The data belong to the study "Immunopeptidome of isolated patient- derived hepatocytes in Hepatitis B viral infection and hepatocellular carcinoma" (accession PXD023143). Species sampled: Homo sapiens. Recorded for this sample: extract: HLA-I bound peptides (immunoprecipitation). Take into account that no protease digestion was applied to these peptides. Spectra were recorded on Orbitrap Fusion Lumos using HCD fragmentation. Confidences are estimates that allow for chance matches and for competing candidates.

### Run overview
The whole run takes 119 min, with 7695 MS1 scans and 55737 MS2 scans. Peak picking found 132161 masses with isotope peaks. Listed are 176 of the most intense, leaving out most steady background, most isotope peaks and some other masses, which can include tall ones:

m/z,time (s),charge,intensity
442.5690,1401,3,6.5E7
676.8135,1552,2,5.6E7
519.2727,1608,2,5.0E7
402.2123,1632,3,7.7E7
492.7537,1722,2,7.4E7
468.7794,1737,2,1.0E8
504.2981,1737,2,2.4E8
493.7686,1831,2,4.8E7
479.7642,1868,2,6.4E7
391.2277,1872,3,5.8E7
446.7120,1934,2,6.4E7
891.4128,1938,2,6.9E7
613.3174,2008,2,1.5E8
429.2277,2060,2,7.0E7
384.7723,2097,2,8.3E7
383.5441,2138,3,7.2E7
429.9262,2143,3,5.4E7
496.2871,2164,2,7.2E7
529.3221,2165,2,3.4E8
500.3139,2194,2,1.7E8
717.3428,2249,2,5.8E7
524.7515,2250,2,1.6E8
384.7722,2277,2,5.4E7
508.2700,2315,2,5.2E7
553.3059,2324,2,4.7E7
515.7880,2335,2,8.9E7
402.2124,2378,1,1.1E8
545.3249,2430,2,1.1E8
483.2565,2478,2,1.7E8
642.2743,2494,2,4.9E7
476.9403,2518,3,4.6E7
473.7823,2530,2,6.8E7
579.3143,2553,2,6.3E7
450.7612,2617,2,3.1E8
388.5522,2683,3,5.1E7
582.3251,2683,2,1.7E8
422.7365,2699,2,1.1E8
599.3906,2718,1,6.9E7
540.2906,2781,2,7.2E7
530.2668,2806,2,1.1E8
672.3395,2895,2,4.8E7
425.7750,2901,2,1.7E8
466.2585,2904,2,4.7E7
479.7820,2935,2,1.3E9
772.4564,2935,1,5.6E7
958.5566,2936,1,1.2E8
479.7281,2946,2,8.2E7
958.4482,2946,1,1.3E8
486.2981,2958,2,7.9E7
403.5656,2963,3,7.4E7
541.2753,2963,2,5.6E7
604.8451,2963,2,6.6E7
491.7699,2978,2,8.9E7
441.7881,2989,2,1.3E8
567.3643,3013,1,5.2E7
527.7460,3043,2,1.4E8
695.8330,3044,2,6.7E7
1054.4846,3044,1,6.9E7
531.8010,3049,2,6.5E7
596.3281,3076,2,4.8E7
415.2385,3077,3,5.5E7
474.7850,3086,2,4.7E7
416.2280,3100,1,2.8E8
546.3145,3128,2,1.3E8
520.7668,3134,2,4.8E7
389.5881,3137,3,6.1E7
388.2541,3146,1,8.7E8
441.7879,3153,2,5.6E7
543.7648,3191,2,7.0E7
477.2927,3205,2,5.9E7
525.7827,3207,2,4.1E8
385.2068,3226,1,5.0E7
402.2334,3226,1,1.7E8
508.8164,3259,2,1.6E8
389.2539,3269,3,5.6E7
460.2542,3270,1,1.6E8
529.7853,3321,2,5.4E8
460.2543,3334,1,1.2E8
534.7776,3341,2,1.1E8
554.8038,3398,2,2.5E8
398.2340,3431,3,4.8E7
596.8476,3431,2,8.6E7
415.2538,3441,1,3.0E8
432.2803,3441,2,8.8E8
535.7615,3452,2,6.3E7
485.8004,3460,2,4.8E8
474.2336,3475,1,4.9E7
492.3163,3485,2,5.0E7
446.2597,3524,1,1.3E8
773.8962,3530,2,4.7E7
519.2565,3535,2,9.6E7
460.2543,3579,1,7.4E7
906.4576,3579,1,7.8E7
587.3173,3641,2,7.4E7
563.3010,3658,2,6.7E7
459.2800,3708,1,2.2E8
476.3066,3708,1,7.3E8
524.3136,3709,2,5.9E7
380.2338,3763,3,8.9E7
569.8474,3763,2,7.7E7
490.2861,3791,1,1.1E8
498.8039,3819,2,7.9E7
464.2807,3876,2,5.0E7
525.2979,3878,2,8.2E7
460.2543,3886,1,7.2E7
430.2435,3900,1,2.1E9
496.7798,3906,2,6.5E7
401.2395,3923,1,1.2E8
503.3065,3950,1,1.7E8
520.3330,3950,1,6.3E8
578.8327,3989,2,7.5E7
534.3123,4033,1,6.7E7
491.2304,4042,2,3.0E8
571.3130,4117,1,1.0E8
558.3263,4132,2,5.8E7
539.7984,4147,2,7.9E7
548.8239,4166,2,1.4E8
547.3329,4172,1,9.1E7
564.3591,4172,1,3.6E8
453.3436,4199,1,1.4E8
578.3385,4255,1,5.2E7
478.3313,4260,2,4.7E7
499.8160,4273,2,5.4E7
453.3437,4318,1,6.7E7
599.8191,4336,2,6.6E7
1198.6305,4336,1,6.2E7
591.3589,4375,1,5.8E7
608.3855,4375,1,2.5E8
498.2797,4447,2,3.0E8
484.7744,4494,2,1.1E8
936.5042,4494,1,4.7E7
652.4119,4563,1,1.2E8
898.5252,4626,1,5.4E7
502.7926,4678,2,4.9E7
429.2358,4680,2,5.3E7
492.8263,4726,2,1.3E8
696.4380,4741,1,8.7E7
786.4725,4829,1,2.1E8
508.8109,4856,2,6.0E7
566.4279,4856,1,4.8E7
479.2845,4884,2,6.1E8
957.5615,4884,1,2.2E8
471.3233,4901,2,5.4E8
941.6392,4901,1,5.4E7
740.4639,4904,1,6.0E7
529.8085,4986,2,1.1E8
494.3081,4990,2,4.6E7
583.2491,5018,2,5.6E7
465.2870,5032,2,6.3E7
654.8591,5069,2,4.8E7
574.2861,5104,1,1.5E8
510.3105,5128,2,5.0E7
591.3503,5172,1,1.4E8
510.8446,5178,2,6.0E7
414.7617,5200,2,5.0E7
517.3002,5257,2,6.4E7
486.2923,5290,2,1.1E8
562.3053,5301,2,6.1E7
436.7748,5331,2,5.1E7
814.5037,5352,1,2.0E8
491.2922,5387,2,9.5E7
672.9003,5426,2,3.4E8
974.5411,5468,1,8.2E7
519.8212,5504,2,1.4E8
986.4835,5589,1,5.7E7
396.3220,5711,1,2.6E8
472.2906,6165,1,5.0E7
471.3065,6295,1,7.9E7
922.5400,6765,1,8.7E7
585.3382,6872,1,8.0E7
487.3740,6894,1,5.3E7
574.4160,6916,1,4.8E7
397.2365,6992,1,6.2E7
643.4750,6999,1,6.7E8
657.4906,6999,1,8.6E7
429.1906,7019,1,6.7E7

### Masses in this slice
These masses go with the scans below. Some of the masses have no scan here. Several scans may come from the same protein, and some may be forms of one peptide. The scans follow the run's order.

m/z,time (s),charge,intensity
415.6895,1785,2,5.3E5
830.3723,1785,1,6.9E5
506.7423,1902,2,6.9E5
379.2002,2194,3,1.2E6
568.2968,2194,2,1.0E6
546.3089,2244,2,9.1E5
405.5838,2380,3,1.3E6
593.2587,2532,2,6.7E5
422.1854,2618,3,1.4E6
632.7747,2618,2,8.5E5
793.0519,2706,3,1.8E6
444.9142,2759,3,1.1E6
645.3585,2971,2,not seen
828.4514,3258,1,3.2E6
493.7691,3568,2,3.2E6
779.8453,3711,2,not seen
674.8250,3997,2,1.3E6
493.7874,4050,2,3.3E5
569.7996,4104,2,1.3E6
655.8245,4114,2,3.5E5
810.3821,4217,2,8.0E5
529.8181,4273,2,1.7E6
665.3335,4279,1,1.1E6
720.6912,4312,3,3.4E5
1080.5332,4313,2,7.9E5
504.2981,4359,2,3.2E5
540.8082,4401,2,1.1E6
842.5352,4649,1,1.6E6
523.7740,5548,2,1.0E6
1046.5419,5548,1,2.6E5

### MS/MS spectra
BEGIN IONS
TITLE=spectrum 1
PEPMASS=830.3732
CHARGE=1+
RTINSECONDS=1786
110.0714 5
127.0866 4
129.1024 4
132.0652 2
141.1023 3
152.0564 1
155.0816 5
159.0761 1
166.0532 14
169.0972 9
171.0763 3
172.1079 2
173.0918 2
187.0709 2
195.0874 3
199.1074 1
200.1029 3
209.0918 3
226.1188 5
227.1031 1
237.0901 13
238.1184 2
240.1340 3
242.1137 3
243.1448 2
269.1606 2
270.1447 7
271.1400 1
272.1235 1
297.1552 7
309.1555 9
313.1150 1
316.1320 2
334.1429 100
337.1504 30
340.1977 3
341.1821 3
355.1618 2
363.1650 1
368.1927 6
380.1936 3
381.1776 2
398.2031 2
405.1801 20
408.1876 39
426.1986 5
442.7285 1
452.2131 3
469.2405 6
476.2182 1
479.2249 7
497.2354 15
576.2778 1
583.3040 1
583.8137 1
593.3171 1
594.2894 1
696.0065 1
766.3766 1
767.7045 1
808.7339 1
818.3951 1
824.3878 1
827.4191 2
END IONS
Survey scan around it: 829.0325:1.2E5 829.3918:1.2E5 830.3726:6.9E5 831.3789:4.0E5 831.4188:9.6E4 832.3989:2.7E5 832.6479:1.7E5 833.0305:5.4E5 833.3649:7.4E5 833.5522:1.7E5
Top candidate: EPGAAAPAM[Oxidation] (near certain)
Source protein: CCAAT/enhancer-binding protein delta (CEBPD, P49716)
Peak labels:
127.0866 internal PG-CO
141.1023 internal AP-CO
155.0816 internal PG
166.0532 y1
169.0972 internal AP
173.0918 y2-CH4SO
199.1074 a2
200.1029 internal GAA
226.1188 internal PGA
227.1031 b2
237.0901 y2
240.1340 internal AAP
270.1447 y3-CH4SO
271.1400 internal GAAA
297.1552 internal PGAA
316.1320 y3-H2O
334.1429 y3
337.1504 b4-H2O
341.1821 y4-CH4SO
355.1618 b4
368.1927 internal PGAAA
398.2031 a5
405.1801 y4
408.1876 b5-H2O
426.1986 b5
469.2405 a6
476.2182 y5
479.2249 b6-H2O
497.2354 b6
576.2778 b7-H2O
594.2894 b7
766.3766 prec-CH4SO

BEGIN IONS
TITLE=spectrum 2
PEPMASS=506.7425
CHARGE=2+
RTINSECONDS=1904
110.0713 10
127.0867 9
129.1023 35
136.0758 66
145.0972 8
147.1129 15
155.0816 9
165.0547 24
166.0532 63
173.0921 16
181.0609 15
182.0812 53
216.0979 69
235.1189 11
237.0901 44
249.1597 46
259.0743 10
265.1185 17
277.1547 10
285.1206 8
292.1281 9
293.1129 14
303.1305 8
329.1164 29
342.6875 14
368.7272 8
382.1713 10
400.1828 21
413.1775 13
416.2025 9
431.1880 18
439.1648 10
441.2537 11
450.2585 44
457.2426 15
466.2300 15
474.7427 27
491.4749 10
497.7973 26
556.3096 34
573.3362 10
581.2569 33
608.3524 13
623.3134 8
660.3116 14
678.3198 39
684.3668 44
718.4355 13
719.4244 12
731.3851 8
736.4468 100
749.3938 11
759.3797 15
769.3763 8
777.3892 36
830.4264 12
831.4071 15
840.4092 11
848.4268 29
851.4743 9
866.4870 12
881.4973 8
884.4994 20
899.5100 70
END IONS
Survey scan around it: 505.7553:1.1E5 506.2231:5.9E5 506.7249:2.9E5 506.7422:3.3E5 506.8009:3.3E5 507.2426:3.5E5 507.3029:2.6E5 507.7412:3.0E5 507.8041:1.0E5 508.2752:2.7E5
Top candidate: KQAEVQM[Oxidation]Y (near certain)
Source protein: Procollagen galactosyltransferase 1 (COLGALT1, Q8NBJ5)
Peak labels:
136.0758 Y immonium
182.0812 y1
265.1185 y2-CH4SO
329.1164 y2
342.6875 b6++
416.2025 b7++
439.1648 y3-H2O
457.2426 b4
474.7427 prec-CH4SO++
556.3096 b5
684.3668 b6
831.4071 b7

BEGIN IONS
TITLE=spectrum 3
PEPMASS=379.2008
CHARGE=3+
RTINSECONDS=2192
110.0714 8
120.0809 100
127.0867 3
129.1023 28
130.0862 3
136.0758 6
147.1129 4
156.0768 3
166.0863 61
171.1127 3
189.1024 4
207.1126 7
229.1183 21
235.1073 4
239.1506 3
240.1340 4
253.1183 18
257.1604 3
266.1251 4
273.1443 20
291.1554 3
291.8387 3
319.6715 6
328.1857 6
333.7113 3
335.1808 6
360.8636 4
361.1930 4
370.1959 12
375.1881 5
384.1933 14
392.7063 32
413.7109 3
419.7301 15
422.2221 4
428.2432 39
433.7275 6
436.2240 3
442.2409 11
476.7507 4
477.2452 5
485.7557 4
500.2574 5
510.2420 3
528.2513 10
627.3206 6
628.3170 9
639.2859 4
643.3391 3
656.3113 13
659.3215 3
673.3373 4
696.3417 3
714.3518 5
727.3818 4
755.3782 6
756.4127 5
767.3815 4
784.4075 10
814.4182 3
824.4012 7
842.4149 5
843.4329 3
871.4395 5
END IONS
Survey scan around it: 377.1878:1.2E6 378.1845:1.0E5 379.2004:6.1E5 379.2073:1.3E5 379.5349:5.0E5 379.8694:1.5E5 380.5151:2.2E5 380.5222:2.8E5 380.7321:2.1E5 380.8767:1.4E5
Top candidate: KQQRNEVSF (near certain)
Source protein: Selenide, water dikinase 2 (SEPHS2, Q99611) (or a close relative)
Peak labels:
120.0809 b2-H2O++
166.0863 y1
229.1183 internal EV
235.1073 y2-H2O
239.1506 b2-H2O
240.1340 b2-NH3
253.1183 y2
257.1604 b2
319.6715 b5-NH3++
328.1857 b5++
384.1933 b6-NH3++
392.7063 b6++
433.7275 b7-NH3++
442.2409 b7++
476.7507 b8-H2O++
477.2452 b8-NH3++
485.7557 b8++
528.2513 internal QRNE
756.4127 a6
767.3815 b6-NH3
784.4075 b6

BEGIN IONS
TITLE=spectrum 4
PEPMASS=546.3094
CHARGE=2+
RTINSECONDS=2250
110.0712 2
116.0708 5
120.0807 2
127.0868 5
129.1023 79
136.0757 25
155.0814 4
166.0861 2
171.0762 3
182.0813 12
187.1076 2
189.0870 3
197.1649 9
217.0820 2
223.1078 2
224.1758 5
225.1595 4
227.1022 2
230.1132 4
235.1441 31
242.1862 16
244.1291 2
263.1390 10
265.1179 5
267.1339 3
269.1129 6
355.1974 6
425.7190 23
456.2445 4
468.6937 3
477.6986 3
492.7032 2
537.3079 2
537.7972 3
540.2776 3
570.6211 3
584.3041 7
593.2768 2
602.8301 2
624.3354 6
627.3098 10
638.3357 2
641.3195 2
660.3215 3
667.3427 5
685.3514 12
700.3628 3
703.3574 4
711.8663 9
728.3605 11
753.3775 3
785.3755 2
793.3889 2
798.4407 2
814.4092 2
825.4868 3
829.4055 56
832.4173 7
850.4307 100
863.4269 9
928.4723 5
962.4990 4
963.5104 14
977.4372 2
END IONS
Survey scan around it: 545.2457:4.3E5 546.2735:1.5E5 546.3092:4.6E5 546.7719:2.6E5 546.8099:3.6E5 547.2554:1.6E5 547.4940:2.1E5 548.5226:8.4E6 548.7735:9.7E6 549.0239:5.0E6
Top candidate: KLPEKTQTF (near certain)
Source protein: Integrator complex subunit 14 (INTS14, Q96SY0)
Peak labels:
120.0807 F immonium
166.0861 y1
224.1758 b2-H2O
225.1595 b2-NH3
242.1862 b2
267.1339 y2
355.1974 internal PEK
425.7190 y7++
456.2445 internal PEKT
537.3079 prec-H2O++
537.7972 prec-NH3++
584.3041 internal PEKTQ
624.3354 y5
685.3514 internal PEKTQT
753.3775 y6
825.4868 b7
832.4173 y7-H2O
850.4307 y7
963.5104 y8
Further peaks fit a co-eluting peptide: YVTTSTRTY, 2+, precursor 546.27. Ions: y1 182.0813, b2 263.1390, y4 540.2776, y5 627.3098, y6 728.3605, y7 829.4055, y8 928.4723

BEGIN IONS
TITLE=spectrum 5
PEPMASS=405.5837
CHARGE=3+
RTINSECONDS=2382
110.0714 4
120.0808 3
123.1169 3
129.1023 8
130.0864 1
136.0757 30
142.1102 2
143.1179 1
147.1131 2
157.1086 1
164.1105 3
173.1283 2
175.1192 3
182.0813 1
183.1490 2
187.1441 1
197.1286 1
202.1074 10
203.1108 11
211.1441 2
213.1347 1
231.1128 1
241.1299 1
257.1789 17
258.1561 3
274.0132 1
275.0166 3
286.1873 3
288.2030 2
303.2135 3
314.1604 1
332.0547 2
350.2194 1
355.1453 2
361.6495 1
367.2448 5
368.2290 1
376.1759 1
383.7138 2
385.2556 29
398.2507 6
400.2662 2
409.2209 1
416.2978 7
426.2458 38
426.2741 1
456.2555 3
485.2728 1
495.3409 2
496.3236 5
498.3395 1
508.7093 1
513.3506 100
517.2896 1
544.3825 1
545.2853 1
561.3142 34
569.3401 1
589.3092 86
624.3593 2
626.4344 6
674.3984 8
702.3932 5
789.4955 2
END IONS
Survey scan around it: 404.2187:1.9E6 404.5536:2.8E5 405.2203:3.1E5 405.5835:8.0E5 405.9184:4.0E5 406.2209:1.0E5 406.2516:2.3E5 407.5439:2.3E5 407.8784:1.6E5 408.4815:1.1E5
Top candidate: RTPAYIPIRK (near certain)
Source protein: Procollagen galactosyltransferase 1 (COLGALT1, Q8NBJ5)
Peak labels:
129.1023 y1-H2O
130.0864 y1-NH3
136.0757 Y immonium
147.1131 y1
183.1490 internal IP-CO
211.1441 internal IP
241.1299 b2-NH3
257.1789 y4++
258.1561 b2
286.1873 y2-NH3
303.2135 y2
367.2448 internal PIR
398.2507 a4
409.2209 b4-NH3
416.2978 y3
426.2458 b4
495.3409 y4-H2O
496.3236 y4-NH3
513.3506 y4
561.3142 a5
589.3092 b5
626.4344 y5
674.3984 a6
702.3932 b6
789.4955 y6

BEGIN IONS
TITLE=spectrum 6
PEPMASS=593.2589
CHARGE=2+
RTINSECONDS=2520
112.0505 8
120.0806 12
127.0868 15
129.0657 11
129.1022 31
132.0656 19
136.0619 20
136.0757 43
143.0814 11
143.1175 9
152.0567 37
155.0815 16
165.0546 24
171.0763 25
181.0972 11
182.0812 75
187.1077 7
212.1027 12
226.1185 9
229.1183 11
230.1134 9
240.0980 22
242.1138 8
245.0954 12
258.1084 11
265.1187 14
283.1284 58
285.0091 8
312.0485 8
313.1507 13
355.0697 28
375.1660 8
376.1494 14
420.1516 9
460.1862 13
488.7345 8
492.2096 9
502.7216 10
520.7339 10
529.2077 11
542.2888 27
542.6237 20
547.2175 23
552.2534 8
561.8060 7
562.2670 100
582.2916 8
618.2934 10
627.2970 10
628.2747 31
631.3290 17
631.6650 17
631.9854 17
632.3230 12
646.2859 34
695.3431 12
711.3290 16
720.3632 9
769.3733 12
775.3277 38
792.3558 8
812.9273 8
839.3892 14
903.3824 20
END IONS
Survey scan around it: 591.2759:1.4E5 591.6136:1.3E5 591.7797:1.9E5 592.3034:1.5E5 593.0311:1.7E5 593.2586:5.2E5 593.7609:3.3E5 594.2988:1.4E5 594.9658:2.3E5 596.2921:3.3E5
Top candidate: M[Oxidation]PSQSVEQTY (near certain)
Source protein: AF4/FMR2 family member 1 (AFF1, P51825)
Peak labels:
136.0757 Y immonium
181.0972 b2-CH4SO
182.0812 y1
245.0954 b2
265.1187 y2-H2O
283.1284 y2
313.1507 internal PSQ
460.1862 b4
529.2077 b5-H2O
547.2175 b5
582.2916 b6-CH4SO
618.2934 a6
628.2747 b6-H2O
646.2859 b6
711.3290 b7-CH4SO
775.3277 b7
839.3892 b8-CH4SO
903.3824 b8

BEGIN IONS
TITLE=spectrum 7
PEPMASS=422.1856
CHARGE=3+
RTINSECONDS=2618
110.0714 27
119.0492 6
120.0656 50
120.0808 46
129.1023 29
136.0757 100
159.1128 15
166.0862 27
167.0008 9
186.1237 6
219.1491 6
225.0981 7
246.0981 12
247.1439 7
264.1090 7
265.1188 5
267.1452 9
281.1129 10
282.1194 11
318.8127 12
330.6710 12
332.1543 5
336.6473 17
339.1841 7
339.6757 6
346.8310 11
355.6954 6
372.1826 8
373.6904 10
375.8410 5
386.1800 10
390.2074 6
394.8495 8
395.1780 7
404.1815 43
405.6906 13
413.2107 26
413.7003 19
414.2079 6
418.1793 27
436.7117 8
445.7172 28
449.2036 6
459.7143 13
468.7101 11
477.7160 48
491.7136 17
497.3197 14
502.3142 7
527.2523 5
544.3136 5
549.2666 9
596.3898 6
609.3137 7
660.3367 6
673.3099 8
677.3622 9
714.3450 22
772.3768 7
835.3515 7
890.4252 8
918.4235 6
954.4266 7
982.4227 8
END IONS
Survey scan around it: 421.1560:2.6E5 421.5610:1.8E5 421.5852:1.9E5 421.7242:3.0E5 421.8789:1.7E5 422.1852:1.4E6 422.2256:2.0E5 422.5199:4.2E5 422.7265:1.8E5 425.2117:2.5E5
Top candidate: GSHSM[Oxidation]RYFYT (near certain)
Source protein: HLA class I histocompatibility antigen, B alpha chain (HLA-B, P01889)
Peak labels:
110.0714 H immonium
120.0656 y1
120.0808 F immonium
136.0757 Y immonium
264.1090 b3-H2O
265.1188 y2-H2O
282.1194 b3
336.6473 b6++
418.1793 b7++
491.7136 b8++
835.3515 b7
918.4235 b8-CH4SO
954.4266 a8
982.4227 b8

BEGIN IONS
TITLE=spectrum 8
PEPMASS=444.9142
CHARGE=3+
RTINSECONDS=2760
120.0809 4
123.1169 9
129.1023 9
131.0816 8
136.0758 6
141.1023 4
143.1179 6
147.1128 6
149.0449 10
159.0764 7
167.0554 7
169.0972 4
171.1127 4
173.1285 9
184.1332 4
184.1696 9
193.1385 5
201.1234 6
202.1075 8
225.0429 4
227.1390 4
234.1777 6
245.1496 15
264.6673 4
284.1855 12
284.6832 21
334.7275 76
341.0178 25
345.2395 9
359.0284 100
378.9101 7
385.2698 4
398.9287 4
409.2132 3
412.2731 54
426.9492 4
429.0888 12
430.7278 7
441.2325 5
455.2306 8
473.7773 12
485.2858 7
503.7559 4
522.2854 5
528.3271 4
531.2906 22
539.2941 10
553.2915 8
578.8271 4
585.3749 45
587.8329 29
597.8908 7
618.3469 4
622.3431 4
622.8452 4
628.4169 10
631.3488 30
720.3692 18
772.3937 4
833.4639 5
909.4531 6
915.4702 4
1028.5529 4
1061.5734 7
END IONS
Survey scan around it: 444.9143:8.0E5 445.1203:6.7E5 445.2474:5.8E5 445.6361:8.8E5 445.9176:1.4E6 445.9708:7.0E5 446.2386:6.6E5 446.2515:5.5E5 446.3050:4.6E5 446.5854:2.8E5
Top candidate: ASLDISRKWEK (near certain)
Source protein: Large ribosomal subunit protein uL22m (MRPL22, Q9NWU5)
Peak labels:
129.1023 y1-H2O
131.0816 a2
147.1128 y1
159.0764 b2
473.7773 y7++
522.2854 y8-H2O++
531.2906 y8++
578.8271 y9-H2O++
587.8329 y9++
622.3431 y10-H2O++
622.8452 y10-H2O++ isotope
631.3488 y10++
833.4639 y6
1061.5734 y8

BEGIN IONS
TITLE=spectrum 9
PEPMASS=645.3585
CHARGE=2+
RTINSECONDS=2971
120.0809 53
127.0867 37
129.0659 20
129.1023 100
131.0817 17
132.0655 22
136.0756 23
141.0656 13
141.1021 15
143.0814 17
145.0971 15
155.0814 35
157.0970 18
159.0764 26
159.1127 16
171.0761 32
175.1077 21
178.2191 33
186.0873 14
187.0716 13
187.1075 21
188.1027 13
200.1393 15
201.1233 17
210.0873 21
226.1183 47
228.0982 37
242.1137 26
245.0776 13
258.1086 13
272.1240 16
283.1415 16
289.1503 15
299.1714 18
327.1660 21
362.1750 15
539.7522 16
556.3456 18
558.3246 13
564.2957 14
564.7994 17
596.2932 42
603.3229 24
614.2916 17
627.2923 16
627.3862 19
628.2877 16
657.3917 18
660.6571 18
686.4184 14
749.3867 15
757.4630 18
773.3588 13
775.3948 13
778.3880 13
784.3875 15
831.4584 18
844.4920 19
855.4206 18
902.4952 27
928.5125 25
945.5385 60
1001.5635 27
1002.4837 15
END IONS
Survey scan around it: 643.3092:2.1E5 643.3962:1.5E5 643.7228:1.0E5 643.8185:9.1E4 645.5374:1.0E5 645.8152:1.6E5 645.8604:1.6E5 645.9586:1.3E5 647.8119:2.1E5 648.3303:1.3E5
Top candidate: no peptide assigned

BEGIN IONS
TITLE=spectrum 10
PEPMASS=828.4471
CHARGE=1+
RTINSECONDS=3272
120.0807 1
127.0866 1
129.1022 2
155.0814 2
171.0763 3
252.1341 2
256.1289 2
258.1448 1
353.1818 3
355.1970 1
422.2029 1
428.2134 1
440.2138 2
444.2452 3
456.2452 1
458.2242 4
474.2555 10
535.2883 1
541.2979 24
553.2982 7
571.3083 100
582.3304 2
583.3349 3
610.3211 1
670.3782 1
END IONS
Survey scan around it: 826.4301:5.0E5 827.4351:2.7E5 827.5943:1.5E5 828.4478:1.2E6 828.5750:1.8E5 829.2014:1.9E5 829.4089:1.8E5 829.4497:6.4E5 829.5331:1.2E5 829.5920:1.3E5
Top candidate: SAVPPTKE (very likely)
Peak labels:
258.1448 b3
355.1970 b4
456.2452 y4-H2O
474.2555 y4
535.2883 b6-H2O
553.2982 b6
571.3083 y5
670.3782 y6

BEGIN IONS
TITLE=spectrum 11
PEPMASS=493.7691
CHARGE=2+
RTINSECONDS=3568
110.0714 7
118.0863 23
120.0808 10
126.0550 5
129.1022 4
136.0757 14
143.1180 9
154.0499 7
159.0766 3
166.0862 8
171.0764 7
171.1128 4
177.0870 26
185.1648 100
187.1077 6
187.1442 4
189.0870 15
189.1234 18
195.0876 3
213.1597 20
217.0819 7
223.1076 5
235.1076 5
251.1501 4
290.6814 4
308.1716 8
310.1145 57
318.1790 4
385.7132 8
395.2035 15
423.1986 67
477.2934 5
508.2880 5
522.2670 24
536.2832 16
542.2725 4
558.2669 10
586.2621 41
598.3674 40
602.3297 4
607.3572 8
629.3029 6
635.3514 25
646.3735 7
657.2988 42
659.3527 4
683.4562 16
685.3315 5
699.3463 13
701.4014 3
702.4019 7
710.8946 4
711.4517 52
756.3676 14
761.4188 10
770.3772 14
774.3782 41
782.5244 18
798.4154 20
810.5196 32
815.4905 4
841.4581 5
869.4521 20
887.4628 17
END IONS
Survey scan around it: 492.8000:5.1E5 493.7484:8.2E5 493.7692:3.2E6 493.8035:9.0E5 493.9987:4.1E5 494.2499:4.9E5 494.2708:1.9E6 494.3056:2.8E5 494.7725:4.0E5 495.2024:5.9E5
Top candidate: VIDGHIYAV (near certain)
Source protein: Kelch-like ECH-associated protein 1 (KEAP1, Q14145)
Peak labels:
110.0714 H immonium
118.0863 y1
136.0757 Y immonium
171.1128 y2-H2O
185.1648 a2
189.1234 y2
213.1597 b2
308.1716 internal GHI
310.1145 internal DGH
318.1790 b6++
423.1986 internal IDGH
522.2670 b5
602.3297 y5
607.3572 a6
635.3514 b6
659.3527 y6
756.3676 y7-H2O
774.3782 y7
798.4154 b7
841.4581 a8
869.4521 b8
887.4628 y8

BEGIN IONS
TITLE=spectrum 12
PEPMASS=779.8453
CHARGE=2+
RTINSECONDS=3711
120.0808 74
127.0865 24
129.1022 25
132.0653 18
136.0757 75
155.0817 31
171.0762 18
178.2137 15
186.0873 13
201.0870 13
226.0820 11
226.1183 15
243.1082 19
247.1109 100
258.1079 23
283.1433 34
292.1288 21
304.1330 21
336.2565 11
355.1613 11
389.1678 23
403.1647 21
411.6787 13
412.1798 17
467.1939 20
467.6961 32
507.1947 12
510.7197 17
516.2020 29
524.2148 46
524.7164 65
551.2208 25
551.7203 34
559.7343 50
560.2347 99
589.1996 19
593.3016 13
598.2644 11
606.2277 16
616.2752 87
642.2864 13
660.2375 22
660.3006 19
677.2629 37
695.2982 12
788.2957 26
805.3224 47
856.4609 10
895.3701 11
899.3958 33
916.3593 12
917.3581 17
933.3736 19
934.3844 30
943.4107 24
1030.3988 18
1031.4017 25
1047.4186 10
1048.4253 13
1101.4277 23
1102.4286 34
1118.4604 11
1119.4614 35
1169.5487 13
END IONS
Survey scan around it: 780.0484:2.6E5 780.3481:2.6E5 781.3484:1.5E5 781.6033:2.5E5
Top candidate: not identified

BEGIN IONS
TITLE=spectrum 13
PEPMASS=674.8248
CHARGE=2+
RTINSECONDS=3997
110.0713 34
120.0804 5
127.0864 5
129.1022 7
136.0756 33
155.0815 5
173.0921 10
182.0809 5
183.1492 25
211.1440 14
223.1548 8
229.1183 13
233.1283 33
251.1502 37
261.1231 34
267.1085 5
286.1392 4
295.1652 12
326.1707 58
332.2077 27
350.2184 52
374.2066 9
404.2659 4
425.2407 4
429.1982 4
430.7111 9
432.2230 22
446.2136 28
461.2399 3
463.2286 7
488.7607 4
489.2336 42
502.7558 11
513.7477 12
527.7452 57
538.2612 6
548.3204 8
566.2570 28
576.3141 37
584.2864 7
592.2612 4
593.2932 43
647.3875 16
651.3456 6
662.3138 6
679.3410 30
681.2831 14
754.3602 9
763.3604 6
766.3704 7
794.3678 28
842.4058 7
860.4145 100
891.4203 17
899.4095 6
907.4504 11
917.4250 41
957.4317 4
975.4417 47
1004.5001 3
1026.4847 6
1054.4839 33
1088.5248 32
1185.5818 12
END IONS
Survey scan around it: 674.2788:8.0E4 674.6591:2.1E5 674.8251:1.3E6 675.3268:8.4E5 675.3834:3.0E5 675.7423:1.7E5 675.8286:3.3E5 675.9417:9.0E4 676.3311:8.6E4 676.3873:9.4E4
Top candidate: YPLDPTTEHIY (near certain)
Source protein: Ubiquitin-like modifier-activating enzyme 7 (UBA7, P41226)
Peak labels:
110.0713 H immonium
136.0756 Y immonium
182.0809 y1
183.1492 internal PL-CO
211.1440 internal PL
223.1548 internal HI-CO
229.1183 internal LD
233.1283 a2
251.1502 internal HI
261.1231 b2
267.1085 internal EH
295.1652 y2
326.1707 internal PLD
374.2066 b3
429.1982 internal PTTE
430.7111 y7++
432.2230 y3
461.2399 a4
489.2336 b4
527.7452 b9++
566.2570 internal PTTEH
584.2864 b10++
593.2932 y10++
662.3138 y5
679.3410 internal PTTEHI
763.3604 y6
842.4058 y7-H2O
860.4145 y7
899.4095 b8-H2O
917.4250 b8
957.4317 y8-H2O
975.4417 y8
1026.4847 a9
1054.4839 b9
1088.5248 y9
1185.5818 y10

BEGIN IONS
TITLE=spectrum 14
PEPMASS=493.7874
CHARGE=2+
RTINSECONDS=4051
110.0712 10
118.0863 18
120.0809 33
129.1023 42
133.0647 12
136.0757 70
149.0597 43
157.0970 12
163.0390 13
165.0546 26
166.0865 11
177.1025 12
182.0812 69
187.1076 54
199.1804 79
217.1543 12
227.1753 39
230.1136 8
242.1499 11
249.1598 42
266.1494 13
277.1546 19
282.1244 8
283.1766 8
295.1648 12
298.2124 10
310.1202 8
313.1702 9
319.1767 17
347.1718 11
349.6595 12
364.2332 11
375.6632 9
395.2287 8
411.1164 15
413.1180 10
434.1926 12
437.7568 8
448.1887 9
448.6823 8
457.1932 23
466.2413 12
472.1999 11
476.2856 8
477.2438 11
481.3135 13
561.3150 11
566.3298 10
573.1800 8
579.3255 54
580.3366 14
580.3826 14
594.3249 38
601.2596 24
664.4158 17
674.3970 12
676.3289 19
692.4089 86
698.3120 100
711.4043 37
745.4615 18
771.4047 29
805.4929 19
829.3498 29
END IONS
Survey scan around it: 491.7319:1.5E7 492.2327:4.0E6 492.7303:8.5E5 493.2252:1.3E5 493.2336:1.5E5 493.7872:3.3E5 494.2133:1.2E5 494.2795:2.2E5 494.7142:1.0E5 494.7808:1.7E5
Top candidate: LLHGSALLY (very likely)
Source protein: Ubiquitin-like modifier-activating enzyme 7 (UBA7, P41226)
Peak labels:
110.0712 H immonium
136.0757 Y immonium
182.0812 y1
199.1804 a2
227.1753 b2
277.1546 y2-H2O
295.1648 y2
298.2124 internal ALL
364.2332 b3
561.3150 b6-H2O
579.3255 b6
664.4158 a7
674.3970 b7-H2O
692.4089 b7
805.4929 b8

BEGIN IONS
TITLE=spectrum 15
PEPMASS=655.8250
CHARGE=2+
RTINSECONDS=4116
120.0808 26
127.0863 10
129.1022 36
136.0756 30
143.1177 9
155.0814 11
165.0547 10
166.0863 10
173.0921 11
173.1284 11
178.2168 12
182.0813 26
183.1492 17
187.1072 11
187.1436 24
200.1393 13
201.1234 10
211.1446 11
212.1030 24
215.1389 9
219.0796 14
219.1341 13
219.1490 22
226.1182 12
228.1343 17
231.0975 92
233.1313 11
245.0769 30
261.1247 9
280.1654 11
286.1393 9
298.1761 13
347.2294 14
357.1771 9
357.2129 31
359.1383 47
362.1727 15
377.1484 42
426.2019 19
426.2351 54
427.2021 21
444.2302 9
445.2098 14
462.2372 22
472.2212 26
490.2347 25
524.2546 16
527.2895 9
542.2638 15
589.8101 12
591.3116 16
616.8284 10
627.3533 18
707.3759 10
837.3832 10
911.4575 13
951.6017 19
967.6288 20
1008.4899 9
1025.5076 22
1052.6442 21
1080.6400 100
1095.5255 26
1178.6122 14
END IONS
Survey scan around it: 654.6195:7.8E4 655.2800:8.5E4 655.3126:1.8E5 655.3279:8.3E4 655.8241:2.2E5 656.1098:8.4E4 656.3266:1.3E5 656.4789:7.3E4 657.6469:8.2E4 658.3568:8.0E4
Top candidate: GDINGFSAMAKTV (very likely)
Source protein: Alpha-aminoadipic semialdehyde synthase, mitochondrial (AASS, Q9UDR5)
Peak labels:
120.0808 F immonium
201.1234 y2-H2O
219.1341 y2
286.1393 b3
347.2294 y3
707.3759 y7
911.4575 y9
1008.4899 y10-NH3
1025.5076 y10

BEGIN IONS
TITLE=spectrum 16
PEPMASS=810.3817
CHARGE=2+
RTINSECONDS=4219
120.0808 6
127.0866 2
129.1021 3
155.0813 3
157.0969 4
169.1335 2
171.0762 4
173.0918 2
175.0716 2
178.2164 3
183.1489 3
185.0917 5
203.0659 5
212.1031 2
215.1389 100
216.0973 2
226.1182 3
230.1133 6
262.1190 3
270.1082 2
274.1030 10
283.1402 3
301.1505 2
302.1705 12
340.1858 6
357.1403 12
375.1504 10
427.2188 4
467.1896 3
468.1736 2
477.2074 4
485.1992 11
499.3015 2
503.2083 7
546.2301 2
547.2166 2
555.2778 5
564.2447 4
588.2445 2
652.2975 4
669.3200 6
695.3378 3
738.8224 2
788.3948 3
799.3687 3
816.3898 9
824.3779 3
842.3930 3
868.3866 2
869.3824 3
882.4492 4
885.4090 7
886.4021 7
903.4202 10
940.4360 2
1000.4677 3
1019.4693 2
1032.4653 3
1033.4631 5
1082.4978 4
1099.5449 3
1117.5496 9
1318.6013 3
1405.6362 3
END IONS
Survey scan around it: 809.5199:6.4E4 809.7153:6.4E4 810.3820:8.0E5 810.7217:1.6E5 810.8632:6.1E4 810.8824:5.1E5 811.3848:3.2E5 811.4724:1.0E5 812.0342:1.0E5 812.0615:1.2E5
Top candidate: SDATQPLESQNFSPV (near certain)
Source protein: Alpha-aminoadipic semialdehyde synthase, mitochondrial (AASS, Q9UDR5)
Peak labels:
120.0808 F immonium
155.0813 internal AT-H2O
157.0969 internal SP-CO
173.0918 internal AT
175.0716 a2
185.0917 internal SP
203.0659 b2
212.1031 internal TQ-H2O
215.1389 y2
216.0973 internal SQ
226.1182 internal QP
230.1133 internal TQ
262.1190 internal NF
274.1030 b3
283.1402 internal ATQ-H2O
301.1505 internal ATQ
302.1705 y3
340.1858 internal PLE
357.1403 b4-H2O
375.1504 b4
427.2188 internal PLES
477.2074 internal SQNF
485.1992 b5-H2O
503.2083 b5
555.2778 internal PLESQ
669.3200 internal PLESQN
695.3378 b7-H2O
824.3779 b8-H2O
842.3930 b8
1099.5449 y10-H2O
1117.5496 y10

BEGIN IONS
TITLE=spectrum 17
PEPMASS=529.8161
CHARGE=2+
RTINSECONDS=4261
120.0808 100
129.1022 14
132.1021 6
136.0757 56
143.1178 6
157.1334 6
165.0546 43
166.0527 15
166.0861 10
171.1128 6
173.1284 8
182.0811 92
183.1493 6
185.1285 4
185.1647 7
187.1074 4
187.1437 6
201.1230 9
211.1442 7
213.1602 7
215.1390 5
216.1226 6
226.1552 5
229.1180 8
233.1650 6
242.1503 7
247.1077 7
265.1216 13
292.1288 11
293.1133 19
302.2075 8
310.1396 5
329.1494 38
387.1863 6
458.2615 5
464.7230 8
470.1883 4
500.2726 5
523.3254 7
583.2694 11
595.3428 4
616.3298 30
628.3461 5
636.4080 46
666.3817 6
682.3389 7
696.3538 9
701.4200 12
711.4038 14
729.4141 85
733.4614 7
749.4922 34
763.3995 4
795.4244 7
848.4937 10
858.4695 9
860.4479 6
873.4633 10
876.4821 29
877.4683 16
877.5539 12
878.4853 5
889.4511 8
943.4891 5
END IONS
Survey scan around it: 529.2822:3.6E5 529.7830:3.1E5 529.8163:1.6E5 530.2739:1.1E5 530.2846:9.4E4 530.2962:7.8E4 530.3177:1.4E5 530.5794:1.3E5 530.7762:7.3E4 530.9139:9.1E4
Top candidate: KPSPLLLQY (near certain)
Source protein: Polycomb group RING finger protein 1 (PCGF1, Q9BSM1)
Peak labels:
136.0757 Y immonium
182.0811 y1
226.1552 b2
292.1288 y2-H2O
293.1133 y2-NH3
310.1396 y2
523.3254 b5
636.4080 b6
729.4141 y6-NH3
749.4922 b7
877.5539 b8

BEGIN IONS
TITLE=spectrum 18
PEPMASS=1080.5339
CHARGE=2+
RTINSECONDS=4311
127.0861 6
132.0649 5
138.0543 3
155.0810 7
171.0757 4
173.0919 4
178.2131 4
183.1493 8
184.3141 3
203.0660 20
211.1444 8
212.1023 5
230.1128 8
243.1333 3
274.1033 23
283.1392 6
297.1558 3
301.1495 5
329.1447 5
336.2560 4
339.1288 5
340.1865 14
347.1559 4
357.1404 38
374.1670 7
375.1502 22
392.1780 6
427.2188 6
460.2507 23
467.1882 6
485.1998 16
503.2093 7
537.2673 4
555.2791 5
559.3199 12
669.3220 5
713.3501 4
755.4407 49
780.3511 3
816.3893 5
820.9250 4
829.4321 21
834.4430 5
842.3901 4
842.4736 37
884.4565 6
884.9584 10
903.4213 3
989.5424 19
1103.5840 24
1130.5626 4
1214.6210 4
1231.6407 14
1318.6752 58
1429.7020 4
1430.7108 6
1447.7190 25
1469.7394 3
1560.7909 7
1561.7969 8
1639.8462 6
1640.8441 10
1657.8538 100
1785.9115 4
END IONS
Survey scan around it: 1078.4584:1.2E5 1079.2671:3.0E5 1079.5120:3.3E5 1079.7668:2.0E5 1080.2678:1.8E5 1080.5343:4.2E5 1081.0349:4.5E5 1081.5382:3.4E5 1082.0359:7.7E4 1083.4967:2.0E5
Against scan 16, this peptide measures about 540.30 Da heavier. Shared peaks include scan 16's b2, b3, b4, b5 and b8. Moved by the same mass: scan 16's y2 to 755.4407 (y7 here), y3 to 842.4736 (y8 here), y10 to 1657.8538 (y15 here).
Top candidate: SDATQPLESQNFSPVVRDAV (near certain)
Source protein: Alpha-aminoadipic semialdehyde synthase, mitochondrial (AASS, Q9UDR5)
Peak labels:
155.0810 internal AT-H2O
173.0919 internal AT
183.1493 internal PL-CO
203.0660 b2
211.1444 internal PL
212.1023 internal TQ-H2O
230.1128 internal TQ
243.1333 internal LE
274.1033 b3
283.1392 internal ATQ-H2O
301.1495 internal ATQ
340.1865 internal PLE
347.1559 a4
357.1404 b4-H2O
375.1502 b4
427.2188 internal PLES
460.2507 y4
485.1998 b5-H2O
503.2093 b5
555.2791 internal PLESQ
559.3199 y5
669.3220 internal PLESQN
713.3501 b7
755.4407 y7
820.9250 y15-NH3++
829.4321 y15++
842.3901 b8
842.4736 y8
884.4565 y16-H2O++
884.9584 y16-H2O++ isotope
989.5424 y9
1103.5840 y10
1214.6210 y11-NH3
1231.6407 y11
1318.6752 y12
1429.7020 y13-H2O
1430.7108 y13-H2O isotope
1447.7190 y13
1560.7909 y14
1561.7969 y14 isotope
1639.8462 y15-H2O
1640.8441 y15-H2O isotope
1657.8538 y15
1785.9115 y16

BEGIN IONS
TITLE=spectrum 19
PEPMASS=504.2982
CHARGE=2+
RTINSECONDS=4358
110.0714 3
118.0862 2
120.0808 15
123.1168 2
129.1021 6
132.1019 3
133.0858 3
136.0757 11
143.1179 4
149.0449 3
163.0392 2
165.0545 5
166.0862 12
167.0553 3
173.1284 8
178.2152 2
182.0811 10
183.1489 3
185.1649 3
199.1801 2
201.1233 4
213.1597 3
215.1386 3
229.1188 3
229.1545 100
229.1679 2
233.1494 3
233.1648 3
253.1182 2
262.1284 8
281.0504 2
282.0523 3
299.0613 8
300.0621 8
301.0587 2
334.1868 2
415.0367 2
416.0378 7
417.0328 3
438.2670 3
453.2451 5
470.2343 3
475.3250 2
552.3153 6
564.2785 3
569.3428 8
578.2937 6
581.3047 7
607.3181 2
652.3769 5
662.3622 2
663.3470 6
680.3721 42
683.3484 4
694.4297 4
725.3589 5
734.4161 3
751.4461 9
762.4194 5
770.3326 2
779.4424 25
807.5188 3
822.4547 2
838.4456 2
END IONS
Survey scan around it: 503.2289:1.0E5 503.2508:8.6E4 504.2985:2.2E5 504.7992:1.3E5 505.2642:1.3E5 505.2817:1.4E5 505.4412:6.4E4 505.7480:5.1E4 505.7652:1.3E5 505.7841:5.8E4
Top candidate: VPLGGQQVPL (very likely)
Source protein: Interferon-induced 35 kDa protein (IFI35, P80217)
Peak labels:
132.1019 y1
229.1545 y2
453.2451 internal QQVP
552.3153 b6
581.3047 internal PLGGQQ
652.3769 a7
662.3622 b7-H2O
663.3470 b7-NH3
680.3721 b7
751.4461 a8
762.4194 b8-NH3
779.4424 b8

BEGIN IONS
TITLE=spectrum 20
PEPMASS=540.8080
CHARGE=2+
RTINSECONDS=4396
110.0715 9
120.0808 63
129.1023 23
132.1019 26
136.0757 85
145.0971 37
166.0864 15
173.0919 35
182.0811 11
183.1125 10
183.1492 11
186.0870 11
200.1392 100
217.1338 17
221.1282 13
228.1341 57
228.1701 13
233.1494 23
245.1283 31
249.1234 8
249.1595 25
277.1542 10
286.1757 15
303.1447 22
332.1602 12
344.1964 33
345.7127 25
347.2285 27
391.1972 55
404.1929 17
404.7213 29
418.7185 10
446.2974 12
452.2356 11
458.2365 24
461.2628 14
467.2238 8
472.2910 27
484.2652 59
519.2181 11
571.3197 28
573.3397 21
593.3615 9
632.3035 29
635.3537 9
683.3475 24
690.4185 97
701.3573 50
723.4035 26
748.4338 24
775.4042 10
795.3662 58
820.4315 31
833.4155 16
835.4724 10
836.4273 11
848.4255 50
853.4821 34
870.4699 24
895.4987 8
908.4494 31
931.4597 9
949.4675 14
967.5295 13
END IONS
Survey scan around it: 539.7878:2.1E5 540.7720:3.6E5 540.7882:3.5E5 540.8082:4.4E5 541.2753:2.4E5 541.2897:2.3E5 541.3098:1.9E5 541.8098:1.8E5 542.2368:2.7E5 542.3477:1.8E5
Top candidate: NLYPFVKTV (near certain)
Source protein: Bifunctional purine biosynthesis protein ATIC (ATIC, P31939)
Peak labels:
120.0808 F immonium
136.0757 Y immonium
200.1392 a2
228.1341 b2
344.1964 internal PFV
345.7127 y6++
347.2285 y3
391.1972 b3
446.2974 y4
472.2910 internal PFVK
573.3397 internal PFVKT
593.3615 y5
690.4185 y6
835.4724 y7-H2O
853.4821 y7
Further peaks fit a co-eluting peptide: TAIYLDTHF, 2+, precursor 540.77. Ions: y1 166.0864, b2 173.0919, b3 286.1757, y2 303.1447, y3 404.1929, y4 519.2181, y5 632.3035, y6 795.3662, y7 908.4494

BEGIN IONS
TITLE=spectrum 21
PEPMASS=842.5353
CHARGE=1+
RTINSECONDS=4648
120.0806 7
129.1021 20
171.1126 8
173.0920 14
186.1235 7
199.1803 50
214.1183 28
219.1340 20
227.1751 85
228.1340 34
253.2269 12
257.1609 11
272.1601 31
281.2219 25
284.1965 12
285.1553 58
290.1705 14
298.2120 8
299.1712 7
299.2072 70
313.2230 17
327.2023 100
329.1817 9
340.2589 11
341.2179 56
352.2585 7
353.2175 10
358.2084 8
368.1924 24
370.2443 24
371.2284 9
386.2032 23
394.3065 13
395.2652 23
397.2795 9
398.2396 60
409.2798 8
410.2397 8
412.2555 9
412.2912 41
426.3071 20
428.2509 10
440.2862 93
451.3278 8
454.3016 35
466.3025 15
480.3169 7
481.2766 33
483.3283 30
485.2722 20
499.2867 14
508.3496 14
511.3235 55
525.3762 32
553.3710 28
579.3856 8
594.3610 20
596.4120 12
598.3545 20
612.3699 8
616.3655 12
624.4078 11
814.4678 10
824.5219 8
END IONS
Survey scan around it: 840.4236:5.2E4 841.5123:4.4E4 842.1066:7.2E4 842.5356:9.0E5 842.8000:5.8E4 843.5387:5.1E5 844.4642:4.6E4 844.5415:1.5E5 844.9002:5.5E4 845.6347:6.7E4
Top candidate: IIIGGVATV (near certain)
Source protein: Selenide, water dikinase 2 (SEPHS2, Q99611)
Peak labels:
199.1803 a2
214.1183 internal GGV
219.1340 y2
227.1751 b2
228.1340 internal IGG
272.1601 y3-H2O
284.1965 internal IIG
285.1553 internal GGVA
290.1705 y3
327.2023 internal IGGV
329.1817 internal GVAT
340.2589 b3
341.2179 internal IIGG
371.2284 y4-H2O
397.2795 b4
426.3071 a5
428.2509 y5-H2O
454.3016 b5
485.2722 y6-H2O
525.3762 a6
553.3710 b6
596.4120 a7
598.3545 y7-H2O
616.3655 y7
624.4078 b7
824.5219 prec-H2O

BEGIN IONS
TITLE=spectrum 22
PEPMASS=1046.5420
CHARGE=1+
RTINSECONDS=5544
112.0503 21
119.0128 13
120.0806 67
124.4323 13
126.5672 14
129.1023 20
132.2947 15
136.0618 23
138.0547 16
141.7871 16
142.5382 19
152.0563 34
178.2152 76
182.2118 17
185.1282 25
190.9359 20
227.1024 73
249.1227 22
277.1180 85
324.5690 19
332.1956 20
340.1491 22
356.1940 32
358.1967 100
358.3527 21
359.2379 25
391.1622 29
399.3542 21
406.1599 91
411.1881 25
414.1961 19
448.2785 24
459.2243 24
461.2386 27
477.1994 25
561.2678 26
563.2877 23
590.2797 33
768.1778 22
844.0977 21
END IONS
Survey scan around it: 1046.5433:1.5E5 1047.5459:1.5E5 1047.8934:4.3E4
Top candidate: ALFEEVPEL (near certain)
Source protein: Bifunctional purine biosynthesis protein ATIC (ATIC, P31939)
Peak labels:
120.0806 F immonium
185.1282 b2
332.1956 b3
358.1967 y3
406.1599 internal FEE
461.2386 b4
590.2797 b5

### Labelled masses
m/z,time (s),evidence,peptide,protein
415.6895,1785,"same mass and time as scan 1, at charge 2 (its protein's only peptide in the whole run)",EPGAAAPAM[Oxidation],CEBPD (rests on one peptide)
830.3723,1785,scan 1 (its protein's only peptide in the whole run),EPGAAAPAM[Oxidation],CEBPD (rests on one peptide)
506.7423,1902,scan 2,KQAEVQM[Oxidation]Y,COLGALT1
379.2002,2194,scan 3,KQQRNEVSF,SEPHS2 (or a close relative)
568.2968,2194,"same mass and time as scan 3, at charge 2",KQQRNEVSF,SEPHS2 (or a close relative)
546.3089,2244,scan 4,KLPEKTQTF,INTS14
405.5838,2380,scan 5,RTPAYIPIRK,COLGALT1
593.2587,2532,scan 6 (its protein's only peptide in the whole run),M[Oxidation]PSQSVEQTY,AFF1 (rests on one peptide)
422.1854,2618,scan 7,GSHSM[Oxidation]RYFYT,HLA-B
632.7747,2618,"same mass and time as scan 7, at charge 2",GSHSM[Oxidation]RYFYT,HLA-B
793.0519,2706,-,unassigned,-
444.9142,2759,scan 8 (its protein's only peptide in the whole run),ASLDISRKWEK,MRPL22 (rests on one peptide)
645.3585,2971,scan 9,unassigned,-
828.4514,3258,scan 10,SAVPPTKE,-
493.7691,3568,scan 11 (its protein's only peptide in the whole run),VIDGHIYAV,KEAP1 (rests on one peptide)
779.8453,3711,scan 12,unassigned,-
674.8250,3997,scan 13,YPLDPTTEHIY,UBA7
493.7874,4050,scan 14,LLHGSALLY,UBA7
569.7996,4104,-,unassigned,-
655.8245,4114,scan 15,GDINGFSAMAKTV,AASS
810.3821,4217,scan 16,SDATQPLESQNFSPV,AASS
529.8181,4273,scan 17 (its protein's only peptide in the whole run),KPSPLLLQY,PCGF1 (rests on one peptide)
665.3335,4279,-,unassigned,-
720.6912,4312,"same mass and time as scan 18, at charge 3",SDATQPLESQNFSPVVRDAV,AASS
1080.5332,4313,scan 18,SDATQPLESQNFSPVVRDAV,AASS
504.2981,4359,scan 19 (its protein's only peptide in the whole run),VPLGGQQVPL,IFI35 (rests on one peptide)
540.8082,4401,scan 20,NLYPFVKTV,ATIC
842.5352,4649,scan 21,IIIGGVATV,SEPHS2
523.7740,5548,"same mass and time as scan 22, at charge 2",ALFEEVPEL,ATIC
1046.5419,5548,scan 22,ALFEEVPEL,ATIC

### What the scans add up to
- Scans 2 and 5: 2 peptides of Procollagen galactosyltransferase 1 (COLGALT1, Q8NBJ5). These scans cover residues 213-222 and 274-281 of its 622 residues.
- Scans 3 and 21: 2 peptides of Selenide, water dikinase 2 (SEPHS2, Q99611). These scans cover residues 221-229 and 331-339 of its 448 residues. 1 of the peptides could also come from a close relative.
- Scans 13 and 14: 2 peptides of Ubiquitin-like modifier-activating enzyme 7 (UBA7, P41226). These scans cover residues 514-524 and 946-954 of its 1012 residues.
- Scans 15, 16 and 18: 3 peptides of Alpha-aminoadipic semialdehyde synthase, mitochondrial (AASS, Q9UDR5). These scans cover residues 429-448 and 862-874 of its 926 residues.
- Scans 20 and 22: 2 peptides of Bifunctional purine biosynthesis protein ATIC (ATIC, P31939). These scans cover residues 102-110 and 510-518 of its 592 residues.